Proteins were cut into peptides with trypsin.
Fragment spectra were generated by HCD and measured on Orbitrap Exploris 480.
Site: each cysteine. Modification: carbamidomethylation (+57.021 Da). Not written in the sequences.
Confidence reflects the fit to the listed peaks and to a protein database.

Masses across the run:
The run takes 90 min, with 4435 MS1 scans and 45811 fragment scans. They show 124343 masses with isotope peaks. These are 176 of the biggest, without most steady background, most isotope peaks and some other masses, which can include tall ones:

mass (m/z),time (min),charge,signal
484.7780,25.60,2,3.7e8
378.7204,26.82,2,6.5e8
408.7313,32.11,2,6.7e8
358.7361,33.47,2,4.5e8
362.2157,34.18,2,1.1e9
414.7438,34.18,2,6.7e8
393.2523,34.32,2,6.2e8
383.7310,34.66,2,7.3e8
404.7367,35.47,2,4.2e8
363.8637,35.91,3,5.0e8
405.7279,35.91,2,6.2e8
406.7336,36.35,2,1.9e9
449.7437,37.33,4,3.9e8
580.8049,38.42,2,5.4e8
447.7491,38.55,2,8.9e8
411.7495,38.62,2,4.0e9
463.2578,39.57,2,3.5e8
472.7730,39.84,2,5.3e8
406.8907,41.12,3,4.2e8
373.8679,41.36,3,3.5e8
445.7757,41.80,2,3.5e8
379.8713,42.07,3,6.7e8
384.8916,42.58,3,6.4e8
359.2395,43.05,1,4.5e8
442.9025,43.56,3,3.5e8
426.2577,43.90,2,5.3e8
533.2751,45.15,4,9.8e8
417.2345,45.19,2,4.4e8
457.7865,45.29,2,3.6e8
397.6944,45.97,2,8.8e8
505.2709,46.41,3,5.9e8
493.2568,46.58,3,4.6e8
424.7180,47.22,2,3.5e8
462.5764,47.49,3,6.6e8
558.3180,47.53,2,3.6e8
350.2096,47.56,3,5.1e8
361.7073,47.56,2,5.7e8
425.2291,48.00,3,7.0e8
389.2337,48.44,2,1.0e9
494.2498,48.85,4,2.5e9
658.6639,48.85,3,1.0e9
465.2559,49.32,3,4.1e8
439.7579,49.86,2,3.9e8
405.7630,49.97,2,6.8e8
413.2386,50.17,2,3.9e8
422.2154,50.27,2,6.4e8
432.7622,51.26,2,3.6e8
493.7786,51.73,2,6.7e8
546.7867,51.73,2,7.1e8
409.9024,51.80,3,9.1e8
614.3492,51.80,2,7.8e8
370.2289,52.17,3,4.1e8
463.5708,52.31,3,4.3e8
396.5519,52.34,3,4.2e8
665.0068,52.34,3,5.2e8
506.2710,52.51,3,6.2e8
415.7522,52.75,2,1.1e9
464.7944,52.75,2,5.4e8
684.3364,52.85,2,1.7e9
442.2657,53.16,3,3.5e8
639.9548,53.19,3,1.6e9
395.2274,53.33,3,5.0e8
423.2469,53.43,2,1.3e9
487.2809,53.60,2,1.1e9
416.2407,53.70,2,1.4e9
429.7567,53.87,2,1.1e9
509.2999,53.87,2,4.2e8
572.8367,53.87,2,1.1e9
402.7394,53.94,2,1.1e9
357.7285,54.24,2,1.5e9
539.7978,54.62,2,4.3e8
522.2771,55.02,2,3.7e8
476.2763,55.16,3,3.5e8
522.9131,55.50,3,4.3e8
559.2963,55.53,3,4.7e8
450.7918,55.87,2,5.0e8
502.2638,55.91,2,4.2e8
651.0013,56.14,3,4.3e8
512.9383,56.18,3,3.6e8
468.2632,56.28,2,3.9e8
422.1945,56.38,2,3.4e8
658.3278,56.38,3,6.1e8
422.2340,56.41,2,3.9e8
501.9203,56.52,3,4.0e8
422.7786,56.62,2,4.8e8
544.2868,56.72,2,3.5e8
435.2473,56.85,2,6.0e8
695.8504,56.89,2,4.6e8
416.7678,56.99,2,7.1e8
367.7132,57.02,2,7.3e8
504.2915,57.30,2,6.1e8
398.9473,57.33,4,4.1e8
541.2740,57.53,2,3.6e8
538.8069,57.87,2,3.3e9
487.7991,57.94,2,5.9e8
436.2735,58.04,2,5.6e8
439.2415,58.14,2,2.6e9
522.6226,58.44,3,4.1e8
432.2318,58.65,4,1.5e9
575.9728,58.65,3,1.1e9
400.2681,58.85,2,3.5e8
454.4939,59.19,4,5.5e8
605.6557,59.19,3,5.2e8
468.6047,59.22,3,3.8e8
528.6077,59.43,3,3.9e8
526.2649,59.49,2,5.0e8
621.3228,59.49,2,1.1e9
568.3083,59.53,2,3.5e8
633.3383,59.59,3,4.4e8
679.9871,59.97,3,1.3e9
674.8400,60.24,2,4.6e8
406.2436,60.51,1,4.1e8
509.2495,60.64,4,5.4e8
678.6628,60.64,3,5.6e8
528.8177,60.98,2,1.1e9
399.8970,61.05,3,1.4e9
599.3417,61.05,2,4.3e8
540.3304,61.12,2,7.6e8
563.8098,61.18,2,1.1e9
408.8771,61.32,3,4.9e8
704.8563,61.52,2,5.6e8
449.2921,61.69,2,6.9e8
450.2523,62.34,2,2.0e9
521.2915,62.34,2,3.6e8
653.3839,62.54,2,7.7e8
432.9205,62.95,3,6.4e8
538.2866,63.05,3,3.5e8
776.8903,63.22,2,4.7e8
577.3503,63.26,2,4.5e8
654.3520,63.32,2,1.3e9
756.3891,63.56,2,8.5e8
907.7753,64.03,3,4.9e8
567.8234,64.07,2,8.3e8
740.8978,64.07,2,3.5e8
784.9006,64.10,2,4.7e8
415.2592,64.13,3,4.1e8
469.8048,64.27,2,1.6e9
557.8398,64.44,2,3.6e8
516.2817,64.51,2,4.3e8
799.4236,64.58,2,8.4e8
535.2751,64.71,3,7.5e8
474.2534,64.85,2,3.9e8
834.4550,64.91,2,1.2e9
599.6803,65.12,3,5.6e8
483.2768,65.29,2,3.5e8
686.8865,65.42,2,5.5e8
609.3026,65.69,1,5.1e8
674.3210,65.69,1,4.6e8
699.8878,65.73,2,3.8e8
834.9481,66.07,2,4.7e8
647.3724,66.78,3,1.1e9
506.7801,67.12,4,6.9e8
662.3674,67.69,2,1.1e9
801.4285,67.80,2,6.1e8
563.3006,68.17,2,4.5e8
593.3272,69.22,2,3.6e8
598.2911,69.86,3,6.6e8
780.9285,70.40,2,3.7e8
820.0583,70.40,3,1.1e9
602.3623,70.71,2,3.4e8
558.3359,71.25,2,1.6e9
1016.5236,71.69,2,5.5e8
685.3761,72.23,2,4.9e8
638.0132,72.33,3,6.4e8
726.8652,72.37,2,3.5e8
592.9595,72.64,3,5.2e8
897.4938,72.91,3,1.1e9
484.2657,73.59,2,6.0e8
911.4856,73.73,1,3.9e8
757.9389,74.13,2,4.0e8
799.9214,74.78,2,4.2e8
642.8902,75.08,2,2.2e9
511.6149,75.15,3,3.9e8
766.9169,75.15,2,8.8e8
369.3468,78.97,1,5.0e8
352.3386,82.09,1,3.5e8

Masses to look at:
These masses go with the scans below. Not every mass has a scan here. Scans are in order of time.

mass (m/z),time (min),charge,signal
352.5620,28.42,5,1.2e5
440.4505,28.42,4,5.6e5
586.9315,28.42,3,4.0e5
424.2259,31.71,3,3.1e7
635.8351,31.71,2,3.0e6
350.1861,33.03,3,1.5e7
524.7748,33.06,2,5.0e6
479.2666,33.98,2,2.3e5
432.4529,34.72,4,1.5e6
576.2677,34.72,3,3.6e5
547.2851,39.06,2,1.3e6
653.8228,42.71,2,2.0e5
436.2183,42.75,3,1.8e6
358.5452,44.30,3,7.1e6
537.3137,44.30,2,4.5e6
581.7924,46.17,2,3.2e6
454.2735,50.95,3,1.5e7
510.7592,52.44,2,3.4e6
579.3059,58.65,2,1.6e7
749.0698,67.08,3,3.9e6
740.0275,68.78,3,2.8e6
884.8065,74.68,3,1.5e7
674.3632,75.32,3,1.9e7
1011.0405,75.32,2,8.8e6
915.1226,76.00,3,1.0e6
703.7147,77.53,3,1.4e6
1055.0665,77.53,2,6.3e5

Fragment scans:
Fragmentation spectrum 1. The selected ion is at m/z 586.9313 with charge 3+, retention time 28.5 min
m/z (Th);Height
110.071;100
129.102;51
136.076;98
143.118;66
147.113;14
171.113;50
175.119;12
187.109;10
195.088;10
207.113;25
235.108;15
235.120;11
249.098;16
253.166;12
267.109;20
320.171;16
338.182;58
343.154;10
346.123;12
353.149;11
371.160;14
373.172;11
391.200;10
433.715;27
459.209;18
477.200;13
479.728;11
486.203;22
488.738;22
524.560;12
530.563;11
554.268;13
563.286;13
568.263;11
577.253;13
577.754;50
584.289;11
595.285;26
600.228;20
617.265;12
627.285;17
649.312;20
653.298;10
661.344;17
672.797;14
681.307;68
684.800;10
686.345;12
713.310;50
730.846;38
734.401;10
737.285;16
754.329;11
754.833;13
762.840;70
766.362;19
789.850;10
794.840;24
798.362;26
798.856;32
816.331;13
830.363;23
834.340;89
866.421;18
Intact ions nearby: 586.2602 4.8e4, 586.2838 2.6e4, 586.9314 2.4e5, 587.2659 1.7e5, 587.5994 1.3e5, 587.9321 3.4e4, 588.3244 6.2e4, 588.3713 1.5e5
Candidate peptides: {"VAYGDM[+15.9949]GNHHNRPM[+15.9949]K": "near certain, 99%"}
What each peak is:
ion	m/z
imm. H	110.071
imm. Y	136.076
y13-64^2	762.840
y12-64^2	681.307
a2	143.118
y1-18	129.102
y12^2	713.310
b2	171.113
y14-64^2+i	798.856
y14-64^2	798.362
y10-64^2	595.285
y13^2	794.840
y14^2	830.363
y10^2	627.285
y5	661.344
y1	147.113
b4	391.200
b12^2	684.800
y6-64	734.401

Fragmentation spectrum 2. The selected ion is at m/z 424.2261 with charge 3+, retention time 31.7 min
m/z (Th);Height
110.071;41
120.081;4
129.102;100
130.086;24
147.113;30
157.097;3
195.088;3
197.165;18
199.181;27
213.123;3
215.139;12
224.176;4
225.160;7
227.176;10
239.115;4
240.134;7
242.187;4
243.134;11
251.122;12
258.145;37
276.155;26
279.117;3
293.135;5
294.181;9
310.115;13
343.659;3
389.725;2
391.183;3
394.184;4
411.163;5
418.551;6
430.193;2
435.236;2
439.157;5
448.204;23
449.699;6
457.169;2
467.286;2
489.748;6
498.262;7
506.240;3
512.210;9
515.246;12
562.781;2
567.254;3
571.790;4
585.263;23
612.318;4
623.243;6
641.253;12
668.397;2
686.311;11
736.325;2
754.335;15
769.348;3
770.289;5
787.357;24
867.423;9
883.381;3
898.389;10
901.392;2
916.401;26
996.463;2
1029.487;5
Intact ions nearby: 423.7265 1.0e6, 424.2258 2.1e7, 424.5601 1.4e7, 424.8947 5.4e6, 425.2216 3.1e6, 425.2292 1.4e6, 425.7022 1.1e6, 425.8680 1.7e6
Candidate peptides: {"KLLETTHGDEK": "near certain, 99%"}
What each peak is:
ion	m/z
y1-18	129.102
imm. H	110.071
y2-18	258.145
y1	147.113
int(LL-28)	199.181
y8	916.401
y2	276.155
y7	787.357
y1-17	130.086
y4	448.204
y5	585.263
int(HGD)	310.115
int(LE-28)	215.139
y9^2	515.246
y6	686.311
int(LE)	243.134
int(LL)	227.176
y8-18	898.389
b2-17	225.160
b9^2	498.262
p-17^3	418.551
y8-18^2	449.699
b9-17^2	489.748
int(HGDE)	439.157
y9	1029.487
y5^2	293.135
int(THGD)	411.163
y10^2	571.790
b2	242.187
b2-18	224.176
y7^2	394.184
int(TH)	239.115
y5-18	567.254
int(HG)	195.088
y7-18	769.348
y6^2	343.659
y3	391.183
y9-18^2	506.240
b10^2	562.781
b4-17	467.286
y4-18	430.193
b6-18	668.397

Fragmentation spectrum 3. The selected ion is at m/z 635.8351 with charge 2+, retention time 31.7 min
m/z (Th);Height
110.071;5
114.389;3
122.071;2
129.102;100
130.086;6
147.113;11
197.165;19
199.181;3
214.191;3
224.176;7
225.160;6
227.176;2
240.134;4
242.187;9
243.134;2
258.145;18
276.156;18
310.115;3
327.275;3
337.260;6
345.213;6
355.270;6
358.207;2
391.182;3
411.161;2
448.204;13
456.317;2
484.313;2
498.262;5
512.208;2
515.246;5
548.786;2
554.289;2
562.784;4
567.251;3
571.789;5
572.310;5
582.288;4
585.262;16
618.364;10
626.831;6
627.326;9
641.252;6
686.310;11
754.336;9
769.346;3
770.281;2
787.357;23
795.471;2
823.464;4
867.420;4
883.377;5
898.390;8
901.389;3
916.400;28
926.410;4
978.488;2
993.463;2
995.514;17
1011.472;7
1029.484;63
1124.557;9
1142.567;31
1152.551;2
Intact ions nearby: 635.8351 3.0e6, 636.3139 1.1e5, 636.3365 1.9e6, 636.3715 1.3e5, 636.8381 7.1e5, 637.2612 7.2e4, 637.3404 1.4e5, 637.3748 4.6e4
Same neutral mass as scan 2, at another charge and at about the same time. Shared peaks include scan 2's y4, y5, y6, y7, y8, y9, y9^2 and y10^2.
Candidate peptides: {"KLLETTHGDEK": "near certain, 99%"}
What each peak is:
ion	m/z
y1-18	129.102
y9	1029.484
y10	1142.567
y8	916.400
y7	787.357
y2-18	258.145
y2	276.156
b9	995.514
y5	585.262
y4	448.204
y6	686.310
y1	147.113
b2	242.187
p-17^2	627.326
b10	1124.557
y8-18	898.390
b2-18	224.176
y9-18	1011.472
b3	355.270
y1-17	130.086
b2-17	225.160
b3-18	337.260
p-18^2	626.831
y10^2	571.789
b9^2	498.262
imm. H	110.071
y9^2	515.246
b10^2	562.784
b7	823.464
y5-18	567.251
y3	391.182
a2	214.191
int(LL-28)	199.181
y7-18	769.346
int(HGD)	310.115
a3	327.275
b4	484.313
int(LE)	243.134
int(THGD)	411.161
int(LL)	227.176
b9-17	978.488
a4	456.317
a7	795.471

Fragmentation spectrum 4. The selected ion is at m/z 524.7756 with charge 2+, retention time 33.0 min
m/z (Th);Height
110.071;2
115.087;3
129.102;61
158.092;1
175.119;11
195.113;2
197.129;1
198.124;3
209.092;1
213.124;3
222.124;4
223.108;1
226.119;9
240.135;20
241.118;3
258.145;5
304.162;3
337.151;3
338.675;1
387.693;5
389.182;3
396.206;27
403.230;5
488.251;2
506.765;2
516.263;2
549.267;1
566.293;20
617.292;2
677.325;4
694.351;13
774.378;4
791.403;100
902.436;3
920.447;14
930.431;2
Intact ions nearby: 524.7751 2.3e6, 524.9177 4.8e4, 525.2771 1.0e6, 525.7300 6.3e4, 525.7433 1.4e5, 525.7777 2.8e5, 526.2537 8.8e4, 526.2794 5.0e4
Candidate peptides: {"KEPQYVER": "near certain, 99%"}
What each peak is:
ion	m/z
y6	791.403
y6^2	396.206
y4	566.293
b2-18	240.135
y7	920.447
y5	694.351
y1	175.119
int(PQ)	226.119
b2	258.145
y6-17^2	387.693
y3	403.230
y5-17	677.325
y6-17	774.378
int(PQY)	389.182
y7-18	902.436
y2	304.162
b2-17	241.118
int(PQ-28)	198.124
int(PQYV)	488.251
p-17^2	516.263
int(PQYVE)	617.292
y4-17	549.267
y5-18^2	338.675
y1-17	158.092

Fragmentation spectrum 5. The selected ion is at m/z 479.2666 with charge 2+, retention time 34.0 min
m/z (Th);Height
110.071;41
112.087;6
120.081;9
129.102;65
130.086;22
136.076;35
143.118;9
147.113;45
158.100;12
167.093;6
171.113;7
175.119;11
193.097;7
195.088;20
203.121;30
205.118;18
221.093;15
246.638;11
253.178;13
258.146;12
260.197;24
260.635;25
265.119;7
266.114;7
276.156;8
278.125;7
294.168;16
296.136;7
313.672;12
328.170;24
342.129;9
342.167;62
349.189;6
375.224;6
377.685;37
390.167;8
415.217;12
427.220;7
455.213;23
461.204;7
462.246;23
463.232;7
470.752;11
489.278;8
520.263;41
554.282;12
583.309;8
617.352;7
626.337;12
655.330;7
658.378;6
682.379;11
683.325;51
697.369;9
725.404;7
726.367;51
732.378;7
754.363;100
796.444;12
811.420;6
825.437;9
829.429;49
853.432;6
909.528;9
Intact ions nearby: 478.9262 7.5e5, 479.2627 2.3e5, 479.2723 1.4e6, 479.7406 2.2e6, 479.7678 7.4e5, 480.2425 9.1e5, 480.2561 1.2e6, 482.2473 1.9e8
Candidate peptides: {"KPDELVEK": "near certain, 99%"}
What each peak is:
ion	m/z
y1-18	129.102
y7	829.429
y1	147.113
y1-17	130.086
y2-18	258.146
y7^2	415.217
b6	682.379
p-17^2	470.752
y2	276.156
b5	583.309
y6	732.378
y5	617.352
y3	375.224
b7	811.420

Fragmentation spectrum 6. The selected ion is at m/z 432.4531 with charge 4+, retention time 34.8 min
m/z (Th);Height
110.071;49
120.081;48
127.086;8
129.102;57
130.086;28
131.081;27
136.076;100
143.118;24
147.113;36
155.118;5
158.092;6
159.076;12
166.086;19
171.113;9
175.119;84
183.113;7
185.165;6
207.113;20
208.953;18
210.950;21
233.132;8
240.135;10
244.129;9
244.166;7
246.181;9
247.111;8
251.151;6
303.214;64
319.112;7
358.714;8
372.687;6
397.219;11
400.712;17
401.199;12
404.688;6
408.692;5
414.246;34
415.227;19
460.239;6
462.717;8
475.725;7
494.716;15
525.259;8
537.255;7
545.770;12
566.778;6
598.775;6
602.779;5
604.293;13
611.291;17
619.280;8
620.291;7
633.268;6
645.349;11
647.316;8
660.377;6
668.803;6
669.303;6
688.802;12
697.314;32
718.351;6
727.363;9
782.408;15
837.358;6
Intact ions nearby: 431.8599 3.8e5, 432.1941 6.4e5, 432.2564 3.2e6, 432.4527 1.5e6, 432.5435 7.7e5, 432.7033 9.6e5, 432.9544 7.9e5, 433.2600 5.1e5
Against scan 1, this peptide measures about 31.99 Da lighter. The peaks in common include scan 1's b2 and y1. Moved by the same mass, divided by the ion's charge: that scan's y10^2 to 611.291, y12^2 to 697.314.
Candidate peptides: {"VAYGDMGNHHNRPMK": "near certain, 99%"}
What each peak is:
ion	m/z
imm. Y	136.076
y1-18	129.102
imm. H	110.071
y1	147.113
y12^2	697.314
y1-17	130.086
a2	143.118
y10^2	611.291
y6	782.408
y12-17^2	688.802
y9^2	545.770
y5	645.349
b2	171.113
y9-17^2	537.255
y11^2+i	669.303
y11^2	668.803
y7^2	460.239
y10-17^2	602.779

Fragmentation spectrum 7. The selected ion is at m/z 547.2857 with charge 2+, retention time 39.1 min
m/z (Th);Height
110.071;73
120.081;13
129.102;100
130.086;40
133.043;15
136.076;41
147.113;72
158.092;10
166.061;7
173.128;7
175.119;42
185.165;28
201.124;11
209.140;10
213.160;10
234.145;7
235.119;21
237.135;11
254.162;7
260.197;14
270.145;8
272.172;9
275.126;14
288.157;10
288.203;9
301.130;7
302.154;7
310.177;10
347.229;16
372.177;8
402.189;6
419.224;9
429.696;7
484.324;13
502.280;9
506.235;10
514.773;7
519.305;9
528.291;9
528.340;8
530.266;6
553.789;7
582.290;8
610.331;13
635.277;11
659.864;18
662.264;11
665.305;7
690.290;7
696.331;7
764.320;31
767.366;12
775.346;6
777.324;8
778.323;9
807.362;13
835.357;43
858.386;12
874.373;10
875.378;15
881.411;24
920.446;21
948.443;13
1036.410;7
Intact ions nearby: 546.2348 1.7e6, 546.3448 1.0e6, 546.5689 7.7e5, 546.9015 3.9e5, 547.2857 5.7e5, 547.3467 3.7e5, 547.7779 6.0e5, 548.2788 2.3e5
Candidate peptides: {"VLNANYGQSK": "near certain, 99%"}
What each peak is:
ion	m/z
y1-18	129.102
y1	147.113
imm. Y	136.076
y1-17	130.086
a2	185.165
y8	881.411
y7	767.366
b3-17	310.177
b2	213.160
y4	419.224
y5	582.290
y6	696.331
y2	234.145

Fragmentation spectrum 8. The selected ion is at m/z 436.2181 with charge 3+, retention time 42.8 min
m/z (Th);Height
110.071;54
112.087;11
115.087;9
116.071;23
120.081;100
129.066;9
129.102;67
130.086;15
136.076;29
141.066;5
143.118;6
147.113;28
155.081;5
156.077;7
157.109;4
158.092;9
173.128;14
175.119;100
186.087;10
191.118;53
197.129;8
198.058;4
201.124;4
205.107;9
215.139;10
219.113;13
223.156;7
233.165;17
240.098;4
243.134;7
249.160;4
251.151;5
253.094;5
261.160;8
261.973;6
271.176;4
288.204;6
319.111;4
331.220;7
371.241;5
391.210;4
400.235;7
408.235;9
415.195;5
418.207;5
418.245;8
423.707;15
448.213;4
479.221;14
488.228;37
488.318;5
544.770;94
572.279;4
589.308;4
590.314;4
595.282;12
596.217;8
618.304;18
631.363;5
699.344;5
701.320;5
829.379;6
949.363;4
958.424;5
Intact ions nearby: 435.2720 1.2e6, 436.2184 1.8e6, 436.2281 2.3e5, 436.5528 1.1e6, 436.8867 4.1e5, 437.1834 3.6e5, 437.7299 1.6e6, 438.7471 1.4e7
Candidate peptides: {"AFLEQEEERR": "near certain, 99%"}
What each peak is:
ion	m/z
imm. F	120.081
y1	175.119
y8^2	544.770
a2	191.118
y7^2	488.228
y9^2	618.304
int(FL-28)	233.165
y6^2	423.707
y7-18^2	479.221
b2	219.113
imm. R-17	112.087
int(LE-28)	215.139
y1-17	158.092
int(FL)	261.160
y2	331.220
int(LE)	243.134
b7-18	829.379
y6-17^2	415.195
b6-17	701.320
b8-18	958.424
y1-18	157.109

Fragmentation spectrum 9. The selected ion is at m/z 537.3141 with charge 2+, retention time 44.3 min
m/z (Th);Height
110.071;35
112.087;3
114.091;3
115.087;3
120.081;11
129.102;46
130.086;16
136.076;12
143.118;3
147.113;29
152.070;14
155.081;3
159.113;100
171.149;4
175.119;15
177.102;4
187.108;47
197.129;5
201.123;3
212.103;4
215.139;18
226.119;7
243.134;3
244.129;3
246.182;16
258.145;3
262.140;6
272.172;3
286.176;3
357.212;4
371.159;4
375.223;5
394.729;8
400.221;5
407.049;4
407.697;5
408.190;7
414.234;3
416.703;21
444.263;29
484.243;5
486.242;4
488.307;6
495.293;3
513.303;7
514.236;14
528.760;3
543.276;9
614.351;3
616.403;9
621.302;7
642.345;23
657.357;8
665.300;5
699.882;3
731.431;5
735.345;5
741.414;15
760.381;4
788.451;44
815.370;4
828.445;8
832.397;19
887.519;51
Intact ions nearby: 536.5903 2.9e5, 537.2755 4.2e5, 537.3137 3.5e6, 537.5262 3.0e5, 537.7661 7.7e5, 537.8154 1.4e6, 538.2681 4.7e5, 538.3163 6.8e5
Candidate peptides: {"SVVGDKLEVK": "near certain, 99%"}
What each peak is:
ion	m/z
a2	159.113
y8	887.519
b2	187.108
y1-18	129.102
y7	788.451
y8^2	444.263
y1	147.113
int(LE-28)	215.139
y2	246.182
y1-17	130.086
y5	616.403
y7^2	394.729
b8	828.445
y4	488.307
y6	731.431
y3	375.223
int(VGDK)	400.221
y3-18	357.212
int(LE)	243.134
int(DK)	244.129
int(GDKL)	414.234
b3	286.176

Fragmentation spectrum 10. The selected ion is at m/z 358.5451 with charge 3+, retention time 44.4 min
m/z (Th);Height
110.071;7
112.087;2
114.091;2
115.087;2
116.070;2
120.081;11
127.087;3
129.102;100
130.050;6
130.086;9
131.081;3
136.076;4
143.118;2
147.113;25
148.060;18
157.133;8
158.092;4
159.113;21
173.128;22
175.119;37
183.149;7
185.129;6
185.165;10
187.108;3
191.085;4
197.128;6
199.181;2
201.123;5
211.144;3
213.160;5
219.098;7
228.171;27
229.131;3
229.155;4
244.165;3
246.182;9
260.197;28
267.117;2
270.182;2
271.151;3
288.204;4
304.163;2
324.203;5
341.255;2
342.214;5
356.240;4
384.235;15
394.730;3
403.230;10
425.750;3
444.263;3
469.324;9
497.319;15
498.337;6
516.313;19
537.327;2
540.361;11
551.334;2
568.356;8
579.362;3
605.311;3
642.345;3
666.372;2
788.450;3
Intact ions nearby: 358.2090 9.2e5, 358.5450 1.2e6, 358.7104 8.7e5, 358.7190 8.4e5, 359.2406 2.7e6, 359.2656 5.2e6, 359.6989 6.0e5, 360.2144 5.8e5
The same neutral mass as scan 9, in a different charge state and at about the same time. The peaks in common include that scan's b2, y1, y2, y7, y7^2 and y8^2.
Candidate peptides: {"SVVGDKLEVK": "very likely, 90%"}
What each peak is:
ion	m/z
y1-18	129.102
y2-18	228.171
y1	147.113
a2	159.113
y1-17	130.086
y2	246.182
y2-17	229.155
y7	788.450
b2	187.108
y7^2	394.730
y8^2	444.263

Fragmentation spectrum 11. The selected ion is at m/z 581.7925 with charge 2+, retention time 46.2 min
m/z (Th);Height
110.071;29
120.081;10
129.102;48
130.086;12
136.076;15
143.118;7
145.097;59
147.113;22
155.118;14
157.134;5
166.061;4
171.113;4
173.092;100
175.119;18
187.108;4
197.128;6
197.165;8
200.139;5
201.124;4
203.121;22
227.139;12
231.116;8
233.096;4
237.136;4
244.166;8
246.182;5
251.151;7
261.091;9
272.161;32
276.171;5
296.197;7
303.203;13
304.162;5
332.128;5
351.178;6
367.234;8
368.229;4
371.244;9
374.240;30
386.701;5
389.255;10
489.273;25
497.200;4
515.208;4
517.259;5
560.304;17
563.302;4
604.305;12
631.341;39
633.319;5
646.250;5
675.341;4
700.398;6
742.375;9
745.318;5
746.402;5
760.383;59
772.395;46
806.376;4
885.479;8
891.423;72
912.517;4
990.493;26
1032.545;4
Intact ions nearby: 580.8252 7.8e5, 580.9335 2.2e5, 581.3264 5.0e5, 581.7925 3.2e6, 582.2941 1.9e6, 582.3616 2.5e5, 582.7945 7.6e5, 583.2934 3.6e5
Candidate peptides: {"TAVMEAADAGVK": "near certain, 99%"}
What each peak is:
ion	m/z
b2	173.092
y9	891.423
y8	760.383
a2	145.097
y1-18	129.102
y7	631.341
b3	272.161
y4	374.240
y10	990.493
int(VM-28)	203.121
y1	147.113
y6	560.304
y3	303.203
y1-17	130.086
int(ME)	261.091
y8-18	742.375
a3	244.166
int(VM)	231.116
int(AV-28)	143.118
y2	246.182
int(MEA)	332.128
int(ME-28)	233.096
int(AV)	171.113
Likely interfering peptide: KFIPADGGISR [z=2] - y1 175.119, b2 276.171, b3 389.255, y6 604.305, y7 675.341, y8 772.395, y9 885.479, y10 1032.545

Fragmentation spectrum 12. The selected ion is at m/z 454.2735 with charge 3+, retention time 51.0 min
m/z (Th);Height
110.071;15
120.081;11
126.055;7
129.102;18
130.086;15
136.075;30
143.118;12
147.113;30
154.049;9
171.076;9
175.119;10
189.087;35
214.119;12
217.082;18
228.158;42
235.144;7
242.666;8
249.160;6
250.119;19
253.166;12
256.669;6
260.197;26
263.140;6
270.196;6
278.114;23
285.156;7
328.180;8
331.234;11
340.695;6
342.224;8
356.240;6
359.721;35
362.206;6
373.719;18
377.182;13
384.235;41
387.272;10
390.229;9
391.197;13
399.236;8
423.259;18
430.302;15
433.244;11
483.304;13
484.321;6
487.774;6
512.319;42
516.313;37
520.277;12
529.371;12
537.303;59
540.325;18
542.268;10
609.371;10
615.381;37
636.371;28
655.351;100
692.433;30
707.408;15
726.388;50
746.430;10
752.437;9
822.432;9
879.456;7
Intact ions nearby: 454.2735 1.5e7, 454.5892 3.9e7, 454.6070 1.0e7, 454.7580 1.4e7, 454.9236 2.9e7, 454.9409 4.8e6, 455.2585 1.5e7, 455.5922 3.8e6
Candidate peptides: {"LREIPHVEIVR": "near certain, 99%"}
What each peak is:
ion	m/z
y9-18^2	537.303
b4	512.319
y5	615.381
y4	516.313
b6^2	373.719
imm. H	110.071
b2-17	253.166
y1	175.119
b5	609.371
y3	387.272
b6	746.430
y6	752.437
b3	399.236
b8^2	487.774
a4	484.321
Likely interfering peptide: IRNVGDAVNYIK [z=3] - y1 147.113, y2 260.197, b3 384.235, y3 423.259, b4 483.304, b5 540.325, y5 636.371, b6 655.351, y6 707.408, b7 726.388, y7 822.432, y8 879.456

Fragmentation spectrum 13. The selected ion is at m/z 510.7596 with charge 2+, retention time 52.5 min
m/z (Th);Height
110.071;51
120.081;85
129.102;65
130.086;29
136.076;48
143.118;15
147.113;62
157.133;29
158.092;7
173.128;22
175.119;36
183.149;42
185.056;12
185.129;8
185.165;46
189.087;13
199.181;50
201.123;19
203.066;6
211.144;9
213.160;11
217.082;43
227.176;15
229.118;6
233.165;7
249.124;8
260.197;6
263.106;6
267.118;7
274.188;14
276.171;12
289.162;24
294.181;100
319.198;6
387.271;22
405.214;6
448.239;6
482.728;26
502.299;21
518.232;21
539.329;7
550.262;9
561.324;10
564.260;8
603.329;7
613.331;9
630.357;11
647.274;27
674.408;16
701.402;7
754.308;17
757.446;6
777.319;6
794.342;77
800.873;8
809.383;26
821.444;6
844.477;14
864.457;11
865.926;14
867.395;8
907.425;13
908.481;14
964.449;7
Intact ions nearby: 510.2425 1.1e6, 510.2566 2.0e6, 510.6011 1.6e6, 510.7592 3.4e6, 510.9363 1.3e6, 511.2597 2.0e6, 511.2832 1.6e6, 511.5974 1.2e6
Candidate peptides: {"LLFENDNR": "near certain, 99%"}
What each peak is:
ion	m/z
imm. F	120.081
y6	794.342
a2	199.181
y1	175.119
y5	647.274
y2	289.162
y4	518.232
b2	227.176
y7	907.425
y1-17	158.092
y6-17	777.319

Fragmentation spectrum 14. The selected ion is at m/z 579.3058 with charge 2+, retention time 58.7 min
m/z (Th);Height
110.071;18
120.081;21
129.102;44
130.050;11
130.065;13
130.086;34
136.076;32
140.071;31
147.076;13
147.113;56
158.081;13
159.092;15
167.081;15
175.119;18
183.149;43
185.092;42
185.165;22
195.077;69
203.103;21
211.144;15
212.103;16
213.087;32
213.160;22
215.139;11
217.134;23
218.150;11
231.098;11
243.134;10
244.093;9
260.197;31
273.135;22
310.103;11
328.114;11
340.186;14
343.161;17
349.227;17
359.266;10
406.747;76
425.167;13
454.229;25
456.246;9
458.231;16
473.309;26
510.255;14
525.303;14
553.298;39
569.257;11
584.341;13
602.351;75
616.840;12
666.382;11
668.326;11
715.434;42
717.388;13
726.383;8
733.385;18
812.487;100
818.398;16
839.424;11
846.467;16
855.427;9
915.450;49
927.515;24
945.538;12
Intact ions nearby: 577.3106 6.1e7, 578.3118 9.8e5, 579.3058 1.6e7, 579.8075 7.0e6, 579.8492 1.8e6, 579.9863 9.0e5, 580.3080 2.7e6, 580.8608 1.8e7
Candidate peptides: {"ETDPIENVLK": "near certain, 99%"}
What each peak is:
ion	m/z
y7	812.487
y7^2	406.747
y5	602.351
y1	147.113
y1-18	129.102
y6	715.434
int(PIENV)	553.298
y1-17	130.086
b2-18	213.087
y2	260.197
y4	473.309
int(PIEN)	454.229
y8	927.515
a2	203.103
int(ENV)	343.161
int(PIE)	340.186
y5-18	584.341
b4-18	425.167
int(PIENVL)	666.382
b3-18	328.114
b2	231.098
y3	359.266
int(IENV)	456.246

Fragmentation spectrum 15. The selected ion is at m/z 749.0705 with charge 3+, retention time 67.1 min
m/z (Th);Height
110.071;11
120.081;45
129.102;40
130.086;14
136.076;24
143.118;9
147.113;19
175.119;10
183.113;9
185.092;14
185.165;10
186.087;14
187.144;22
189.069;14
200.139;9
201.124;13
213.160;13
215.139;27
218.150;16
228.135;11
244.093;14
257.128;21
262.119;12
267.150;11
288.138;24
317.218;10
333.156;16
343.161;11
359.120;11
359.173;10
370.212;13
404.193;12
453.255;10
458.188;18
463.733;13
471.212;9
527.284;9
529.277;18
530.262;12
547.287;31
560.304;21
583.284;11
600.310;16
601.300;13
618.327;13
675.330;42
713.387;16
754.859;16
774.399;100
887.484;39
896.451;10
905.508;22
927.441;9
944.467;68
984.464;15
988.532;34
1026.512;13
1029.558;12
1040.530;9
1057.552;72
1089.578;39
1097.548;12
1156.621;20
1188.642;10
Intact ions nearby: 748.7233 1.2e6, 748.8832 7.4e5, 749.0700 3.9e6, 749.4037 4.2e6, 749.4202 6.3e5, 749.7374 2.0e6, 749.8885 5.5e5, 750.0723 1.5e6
Candidate peptides: {"KELDNLSSGIVTTIVDNEVAK": "near certain, 99%"}
What each peak is:
ion	m/z
y7	774.399
b10	1057.552
b9	944.467
y6	675.330
y1-18	129.102
y8	887.484
y10	1089.578
y9	988.532
int(TI)	215.139
int(TI-28)	187.144
y5	560.304
b11	1156.621
y1	147.113
int(VDNE)	458.188
b10^2	529.277
y2	218.150
b6	713.387
y1-17	130.086
int(NE)	244.093
y2-17	201.124
b9-18^2	463.733
int(IV)	213.160
a10	1029.558
int(DNE)	359.120
int(LDN)	343.161
int(NL)	228.135
int(IV-28)	185.165
y3	317.218
y11	1188.642
b9-17	927.441
b10-17	1040.530
y2-18	200.139

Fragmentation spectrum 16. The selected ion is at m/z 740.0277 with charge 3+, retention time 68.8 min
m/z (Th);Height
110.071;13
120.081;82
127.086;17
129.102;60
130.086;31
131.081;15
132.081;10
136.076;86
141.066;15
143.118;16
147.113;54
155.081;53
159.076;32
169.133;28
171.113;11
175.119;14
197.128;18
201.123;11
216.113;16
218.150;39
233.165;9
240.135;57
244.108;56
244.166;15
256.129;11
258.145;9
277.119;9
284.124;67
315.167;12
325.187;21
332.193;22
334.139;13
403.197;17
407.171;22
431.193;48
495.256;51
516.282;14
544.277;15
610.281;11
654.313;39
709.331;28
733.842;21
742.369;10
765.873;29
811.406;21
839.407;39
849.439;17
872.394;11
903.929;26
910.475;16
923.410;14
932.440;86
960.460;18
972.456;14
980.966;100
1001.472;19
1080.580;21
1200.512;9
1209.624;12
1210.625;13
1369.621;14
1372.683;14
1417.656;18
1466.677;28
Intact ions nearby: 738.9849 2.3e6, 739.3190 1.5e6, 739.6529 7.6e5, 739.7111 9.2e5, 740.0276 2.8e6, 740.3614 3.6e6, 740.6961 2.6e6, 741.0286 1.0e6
Candidate peptides: {"ASVPGEFIMERPFFDYNAK": "near certain, 98%"}
What each peak is:
ion	m/z
y16^2	980.966
imm. Y	136.076
imm. F	120.081
int(PGE)	284.124
y1-18	129.102
b3-18	240.135
y1	147.113
int(PG)	155.081
y4	495.256
int(PGEF)	431.193
y16^3	654.313
y2	218.150
y13^2	839.407
b2	159.076
y1-17	130.086
y12^2	765.873
y11^2	709.331
int(VP-28)	169.133
y14^2	903.929
y3	332.193
y8	1001.472
int(VP)	197.128
y11	1417.656
int(PG-28)	127.086
int(PGEFI)	544.277
b2-18	141.066
a2	131.081
y16-17^2	972.456
int(GEF)	334.139
y3-17	315.167
y2-17	201.123
y5	610.281
b3	258.145
int(EF)	277.119

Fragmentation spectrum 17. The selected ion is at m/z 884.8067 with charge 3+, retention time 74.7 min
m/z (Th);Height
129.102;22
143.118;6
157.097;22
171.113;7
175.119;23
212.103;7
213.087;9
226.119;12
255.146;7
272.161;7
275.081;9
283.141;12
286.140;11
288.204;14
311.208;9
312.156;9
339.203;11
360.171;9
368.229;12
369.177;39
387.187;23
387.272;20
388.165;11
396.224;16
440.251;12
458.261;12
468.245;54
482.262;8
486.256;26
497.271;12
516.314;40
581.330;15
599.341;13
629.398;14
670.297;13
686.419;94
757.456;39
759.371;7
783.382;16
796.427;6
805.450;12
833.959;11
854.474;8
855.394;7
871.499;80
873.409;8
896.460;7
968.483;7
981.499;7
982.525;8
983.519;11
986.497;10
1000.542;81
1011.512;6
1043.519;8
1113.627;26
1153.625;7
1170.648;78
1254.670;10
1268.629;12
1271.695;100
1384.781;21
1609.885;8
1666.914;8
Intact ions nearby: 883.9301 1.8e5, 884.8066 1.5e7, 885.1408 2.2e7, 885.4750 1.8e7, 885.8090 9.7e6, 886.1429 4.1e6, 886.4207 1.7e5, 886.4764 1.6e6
Candidate peptides: {"GVETVICGGIGPGAITGLENAGIEVLR": "near certain, 99%"}
What each peak is:
ion	m/z
y12	1271.695
y6	686.419
y9	1000.542
y8	871.499
y11	1170.648
b5-18	468.245
y4	516.314
y7	757.456
b4-18	369.177
y10	1113.627
b5	486.256
b4	387.187
y1	175.119
b2	157.097
a2	129.102
y13	1384.781
y3	387.272
b6-18	581.330
y5	629.398
y2	288.204
b6	599.341
a5	458.261
int(PGAITG)	497.271
b14	1268.629
int(PGA)	226.119
int(GPGA)	283.141
y16^2	805.450
int(PGAIT)	440.251
b3	286.140
int(ICGG)	388.165
int(PGAI)	339.203
y17^2	833.959
y9-17	983.519
y12-17	1254.670
b10	986.497
int(CGG)	275.081
b9	873.409
y17	1666.914
y8-17	854.474
y9-18	982.525
b11	1043.519
y16	1609.885
y11-17	1153.625
int(GPG)	212.103
b10-18	968.483
b7	759.371
int(ITG)	272.161
int(GI)	171.113
int(GI-28)	143.118

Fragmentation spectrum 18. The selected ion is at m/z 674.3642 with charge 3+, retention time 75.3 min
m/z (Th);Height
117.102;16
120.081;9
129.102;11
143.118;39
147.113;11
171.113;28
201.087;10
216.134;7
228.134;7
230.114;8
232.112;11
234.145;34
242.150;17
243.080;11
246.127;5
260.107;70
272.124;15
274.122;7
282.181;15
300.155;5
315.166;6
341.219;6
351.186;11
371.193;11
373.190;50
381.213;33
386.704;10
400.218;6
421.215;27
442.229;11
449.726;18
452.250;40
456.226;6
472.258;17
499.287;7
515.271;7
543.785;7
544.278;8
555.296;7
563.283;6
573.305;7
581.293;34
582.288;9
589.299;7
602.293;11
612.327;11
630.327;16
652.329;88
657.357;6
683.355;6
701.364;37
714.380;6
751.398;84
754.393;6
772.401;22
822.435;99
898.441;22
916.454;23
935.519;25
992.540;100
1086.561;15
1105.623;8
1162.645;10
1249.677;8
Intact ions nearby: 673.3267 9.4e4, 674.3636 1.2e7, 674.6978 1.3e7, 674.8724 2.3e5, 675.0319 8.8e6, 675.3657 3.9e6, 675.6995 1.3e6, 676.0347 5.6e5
Candidate peptides: {"VCIVTGAASGIGLAVAEAFSK": "near certain, 99%"}
What each peak is:
ion	m/z
y10	992.540
y8	822.435
y6	652.329
y7	751.398
b2	260.107
b3	373.190
y4	452.250
int(GI-28)	143.118
b7	701.364
y5	581.293
y2	234.145
y3	381.213
int(GI)	171.113
y9	935.519
b10	916.454
b10-18	898.441
b8	772.401
int(GLA)	242.150
b4	472.258
b6	630.327
b12	1086.561
int(AEA)	272.124
y1	147.113
y1-18	129.102
a2	232.112
int(AVAE)	371.193
int(AE)	201.087
y12	1162.645
imm. F	120.081
y11	1105.623
y13	1249.677
int(TGA)	230.114
int(CI)	274.122
b5-18	555.296
int(GIG)	228.134
y2-18	216.134
b5	573.305
b8-18	754.393
b7-18	683.355
y5-18	563.283
int(SGIG)	315.166
int(GIGL)	341.219
int(CI-28)	246.127
int(VAE)	300.155

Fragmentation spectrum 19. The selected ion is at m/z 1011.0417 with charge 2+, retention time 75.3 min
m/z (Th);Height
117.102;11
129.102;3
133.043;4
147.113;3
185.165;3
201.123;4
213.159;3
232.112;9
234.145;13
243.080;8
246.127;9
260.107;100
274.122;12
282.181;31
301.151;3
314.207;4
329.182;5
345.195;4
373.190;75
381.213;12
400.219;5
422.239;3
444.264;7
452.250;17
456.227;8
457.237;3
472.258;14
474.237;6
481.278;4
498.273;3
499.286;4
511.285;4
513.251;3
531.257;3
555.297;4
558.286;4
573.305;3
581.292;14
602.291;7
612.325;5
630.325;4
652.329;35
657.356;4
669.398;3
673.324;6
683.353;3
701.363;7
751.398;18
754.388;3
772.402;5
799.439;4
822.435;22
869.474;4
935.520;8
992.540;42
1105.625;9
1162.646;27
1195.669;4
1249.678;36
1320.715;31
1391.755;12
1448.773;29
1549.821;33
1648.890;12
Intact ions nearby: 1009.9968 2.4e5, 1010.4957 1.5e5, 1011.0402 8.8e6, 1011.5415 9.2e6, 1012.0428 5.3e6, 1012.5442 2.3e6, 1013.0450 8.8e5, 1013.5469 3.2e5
The same neutral mass as scan 18, in a different charge state and at about the same time. The peaks in common include scan 18's y6, y7, y8, y9, y10, y11, y12 and y13.
Candidate peptides: {"VCIVTGAASGIGLAVAEAFSK": "near certain, 99%"}
What each peak is:
ion	m/z
b2	260.107
b3	373.190
y10	992.540
y13	1249.678
y6	652.329
y17	1549.821
y14	1320.715
y16	1448.773
y12	1162.646
y8	822.435
y7	751.398
y4	452.250
y5	581.292
b4	472.258
y2	234.145
y15	1391.755
int(CI)	274.122
y18	1648.890
y3	381.213
int(CI-28)	246.127
a2	232.112
y11	1105.625
y9	935.520
a4	444.264
b7	701.363
int(CIVT)	474.237
int(VTGA)	329.182
b8	772.402
int(VT)	201.123
b5-18	555.297
a3	345.195
b6	630.325
int(IVT)	314.207
imm. C(cam)	133.043
b5	573.305
b7-18	683.353
int(IV)	213.159
int(TGAA)	301.151
b8-18	754.388
y1	147.113
int(IV-28)	185.165
y1-18	129.102

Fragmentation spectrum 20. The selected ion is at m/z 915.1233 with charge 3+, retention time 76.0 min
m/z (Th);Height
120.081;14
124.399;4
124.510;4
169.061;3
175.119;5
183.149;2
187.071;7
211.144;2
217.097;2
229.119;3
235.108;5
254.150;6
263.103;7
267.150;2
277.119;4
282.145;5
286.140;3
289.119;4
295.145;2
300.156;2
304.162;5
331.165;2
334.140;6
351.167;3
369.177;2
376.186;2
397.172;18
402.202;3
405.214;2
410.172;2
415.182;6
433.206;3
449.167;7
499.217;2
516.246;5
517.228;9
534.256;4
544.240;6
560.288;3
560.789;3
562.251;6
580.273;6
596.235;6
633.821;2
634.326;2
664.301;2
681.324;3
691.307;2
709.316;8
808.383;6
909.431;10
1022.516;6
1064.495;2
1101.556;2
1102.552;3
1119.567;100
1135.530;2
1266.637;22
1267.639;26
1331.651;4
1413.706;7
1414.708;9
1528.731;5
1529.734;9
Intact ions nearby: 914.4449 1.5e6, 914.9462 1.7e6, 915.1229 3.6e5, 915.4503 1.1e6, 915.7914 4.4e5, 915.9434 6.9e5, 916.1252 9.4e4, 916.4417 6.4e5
Candidate peptides: {"VEDLLNEAVLANMPVAAEEMSLDAAK": "toss-up, 60%", "none of these": "toss-up, 40%"}
What each peak is:
ion	m/z
p-17^3	909.431
y13	1331.651
b2	229.119
y11	1135.530
y10	1064.495
Likely interfering peptide: EGIDFFPLTVEFEER [z=2] - y1 175.119, b2 187.071, b3 300.156, y2 304.162, b4 415.182, y3 433.206, b5 562.251, y4 580.273, b6 709.316, y6 808.383, y8 1022.516, b10 1119.567, y10 1266.637, y11 1413.706, y12 1528.731

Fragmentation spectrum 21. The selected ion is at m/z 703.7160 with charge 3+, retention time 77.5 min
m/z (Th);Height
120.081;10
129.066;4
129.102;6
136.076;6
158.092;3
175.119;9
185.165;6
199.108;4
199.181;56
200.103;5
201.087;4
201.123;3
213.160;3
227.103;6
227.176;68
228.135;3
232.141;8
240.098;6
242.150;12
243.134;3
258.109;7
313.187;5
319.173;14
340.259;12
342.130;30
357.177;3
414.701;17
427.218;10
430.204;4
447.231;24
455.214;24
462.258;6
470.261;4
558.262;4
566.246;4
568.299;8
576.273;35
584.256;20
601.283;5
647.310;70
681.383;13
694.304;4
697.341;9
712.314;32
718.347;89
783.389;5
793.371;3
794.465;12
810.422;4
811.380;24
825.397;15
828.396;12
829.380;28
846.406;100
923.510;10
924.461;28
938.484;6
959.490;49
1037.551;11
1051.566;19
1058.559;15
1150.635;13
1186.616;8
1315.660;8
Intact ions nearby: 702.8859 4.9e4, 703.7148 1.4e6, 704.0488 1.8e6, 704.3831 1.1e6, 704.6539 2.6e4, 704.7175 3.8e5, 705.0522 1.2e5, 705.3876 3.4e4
Candidate peptides: {"LILPEDIEQVIQAAEQSGR": "very likely, 90%"}
What each peak is:
ion	m/z
y8	846.406
y7	718.347
y6	647.310
b2	227.176
a2	199.181
y9	959.490
y5	576.273
int(PEDIEQ)	712.314
int(PED)	342.130
y8-17	829.380
int(LPED)	455.214
y4	447.231
int(PEDIE)	584.256
b9	1051.566
y8-18^2	414.701
y10	1058.559
y3	319.173
b6	681.383
b10	1150.635
int(IQ)	242.150
b7	794.465
y8-18	828.396
b3	340.259
b8	923.510
y1	175.119
y12	1315.660
y11	1186.616
y2	232.141
int(EQ)	258.109
int(PE)	227.103
int(EQ-18)	240.098
int(VI-28)	185.165
int(QA)	200.103
int(IQA)	313.187
y4-17	430.204
y5-18	558.262
int(IEQV)	470.261
int(AE)	201.087
int(PE-28)	199.108
int(EQV)	357.177
int(VI)	213.160
y1-17	158.092
int(IE)	243.134
int(QV)	228.135

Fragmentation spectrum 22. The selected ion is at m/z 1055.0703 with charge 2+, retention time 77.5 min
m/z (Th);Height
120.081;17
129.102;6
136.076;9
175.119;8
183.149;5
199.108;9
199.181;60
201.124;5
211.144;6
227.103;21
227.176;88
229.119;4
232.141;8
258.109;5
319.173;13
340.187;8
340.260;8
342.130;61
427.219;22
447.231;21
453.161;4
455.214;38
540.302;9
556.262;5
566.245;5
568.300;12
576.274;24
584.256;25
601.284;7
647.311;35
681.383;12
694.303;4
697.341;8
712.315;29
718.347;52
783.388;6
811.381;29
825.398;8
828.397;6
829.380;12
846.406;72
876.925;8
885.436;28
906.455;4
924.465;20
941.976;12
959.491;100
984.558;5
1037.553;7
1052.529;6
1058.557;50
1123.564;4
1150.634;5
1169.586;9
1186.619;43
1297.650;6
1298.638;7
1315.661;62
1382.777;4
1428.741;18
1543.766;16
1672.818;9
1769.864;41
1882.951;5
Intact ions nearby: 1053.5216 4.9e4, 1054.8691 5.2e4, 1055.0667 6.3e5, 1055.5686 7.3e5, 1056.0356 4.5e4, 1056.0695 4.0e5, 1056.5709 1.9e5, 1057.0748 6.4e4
Same neutral mass as scan 21, in a different charge state and at about the same time. Recurring here: scan 21's y5, y6, y7, y8, y9, y10, y11 and y12.
Candidate peptides: {"LILPEDIEQVIQAAEQSGR": "very likely, 90%"}
What each peak is:
ion	m/z
y9	959.491
b2	227.176
y8	846.406
y12	1315.661
int(PED)	342.130
a2	199.181
y7	718.347
y10	1058.557
y11	1186.619
y16	1769.864
int(LPED)	455.214
y6	647.311
int(PEDIEQ)	712.315
y16^2	885.436
int(PEDIE)	584.256
y5	576.274
int(PE)	227.103
y4	447.231
y13	1428.741
y14	1543.766
y3	319.173
y17^2	941.976
y8-17	829.380
b6	681.383
y15	1672.818
int(PE-28)	199.108
y11-17	1169.586
int(LPE)	340.187
b3	340.260
y2	232.141
y1	175.119
y16-17^2	876.925
y12-17	1298.638
int(LP)	211.144
y12-18	1297.650
y8-18	828.397
int(LP-28)	183.149
int(EQ)	258.109
int(DI-28)	201.124
y17	1882.951
b10	1150.634
int(DI)	229.119

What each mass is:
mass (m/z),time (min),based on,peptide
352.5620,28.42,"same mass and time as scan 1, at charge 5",VAYGDM[+15.9949]GNHHNRPM[+15.9949]K
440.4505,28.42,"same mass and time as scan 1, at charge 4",VAYGDM[+15.9949]GNHHNRPM[+15.9949]K
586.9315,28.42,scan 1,VAYGDM[+15.9949]GNHHNRPM[+15.9949]K
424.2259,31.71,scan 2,KLLETTHGDEK
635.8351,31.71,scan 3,KLLETTHGDEK
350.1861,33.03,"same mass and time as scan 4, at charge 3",KEPQYVER
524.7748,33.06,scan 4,KEPQYVER
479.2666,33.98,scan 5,KPDELVEK
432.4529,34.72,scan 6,VAYGDMGNHHNRPMK
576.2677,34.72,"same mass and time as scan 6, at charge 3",VAYGDMGNHHNRPMK
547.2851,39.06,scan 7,VLNANYGQSK
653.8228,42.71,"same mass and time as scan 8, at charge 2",AFLEQEEERR
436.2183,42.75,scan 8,AFLEQEEERR
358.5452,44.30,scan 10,SVVGDKLEVK
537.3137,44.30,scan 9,SVVGDKLEVK
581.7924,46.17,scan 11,TAVMEAADAGVK
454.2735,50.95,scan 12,LREIPHVEIVR
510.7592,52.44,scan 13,LLFENDNR
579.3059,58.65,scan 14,ETDPIENVLK
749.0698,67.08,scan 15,KELDNLSSGIVTTIVDNEVAK
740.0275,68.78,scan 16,ASVPGEFIMERPFFDYNAK
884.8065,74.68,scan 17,GVETVICGGIGPGAITGLENAGIEVLR
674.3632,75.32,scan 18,VCIVTGAASGIGLAVAEAFSK
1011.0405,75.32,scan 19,VCIVTGAASGIGLAVAEAFSK
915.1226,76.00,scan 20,VEDLLNEAVLANMPVAAEEMSLDAAK (uncertain)
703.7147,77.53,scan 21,LILPEDIEQVIQAAEQSGR
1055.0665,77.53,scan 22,LILPEDIEQVIQAAEQSGR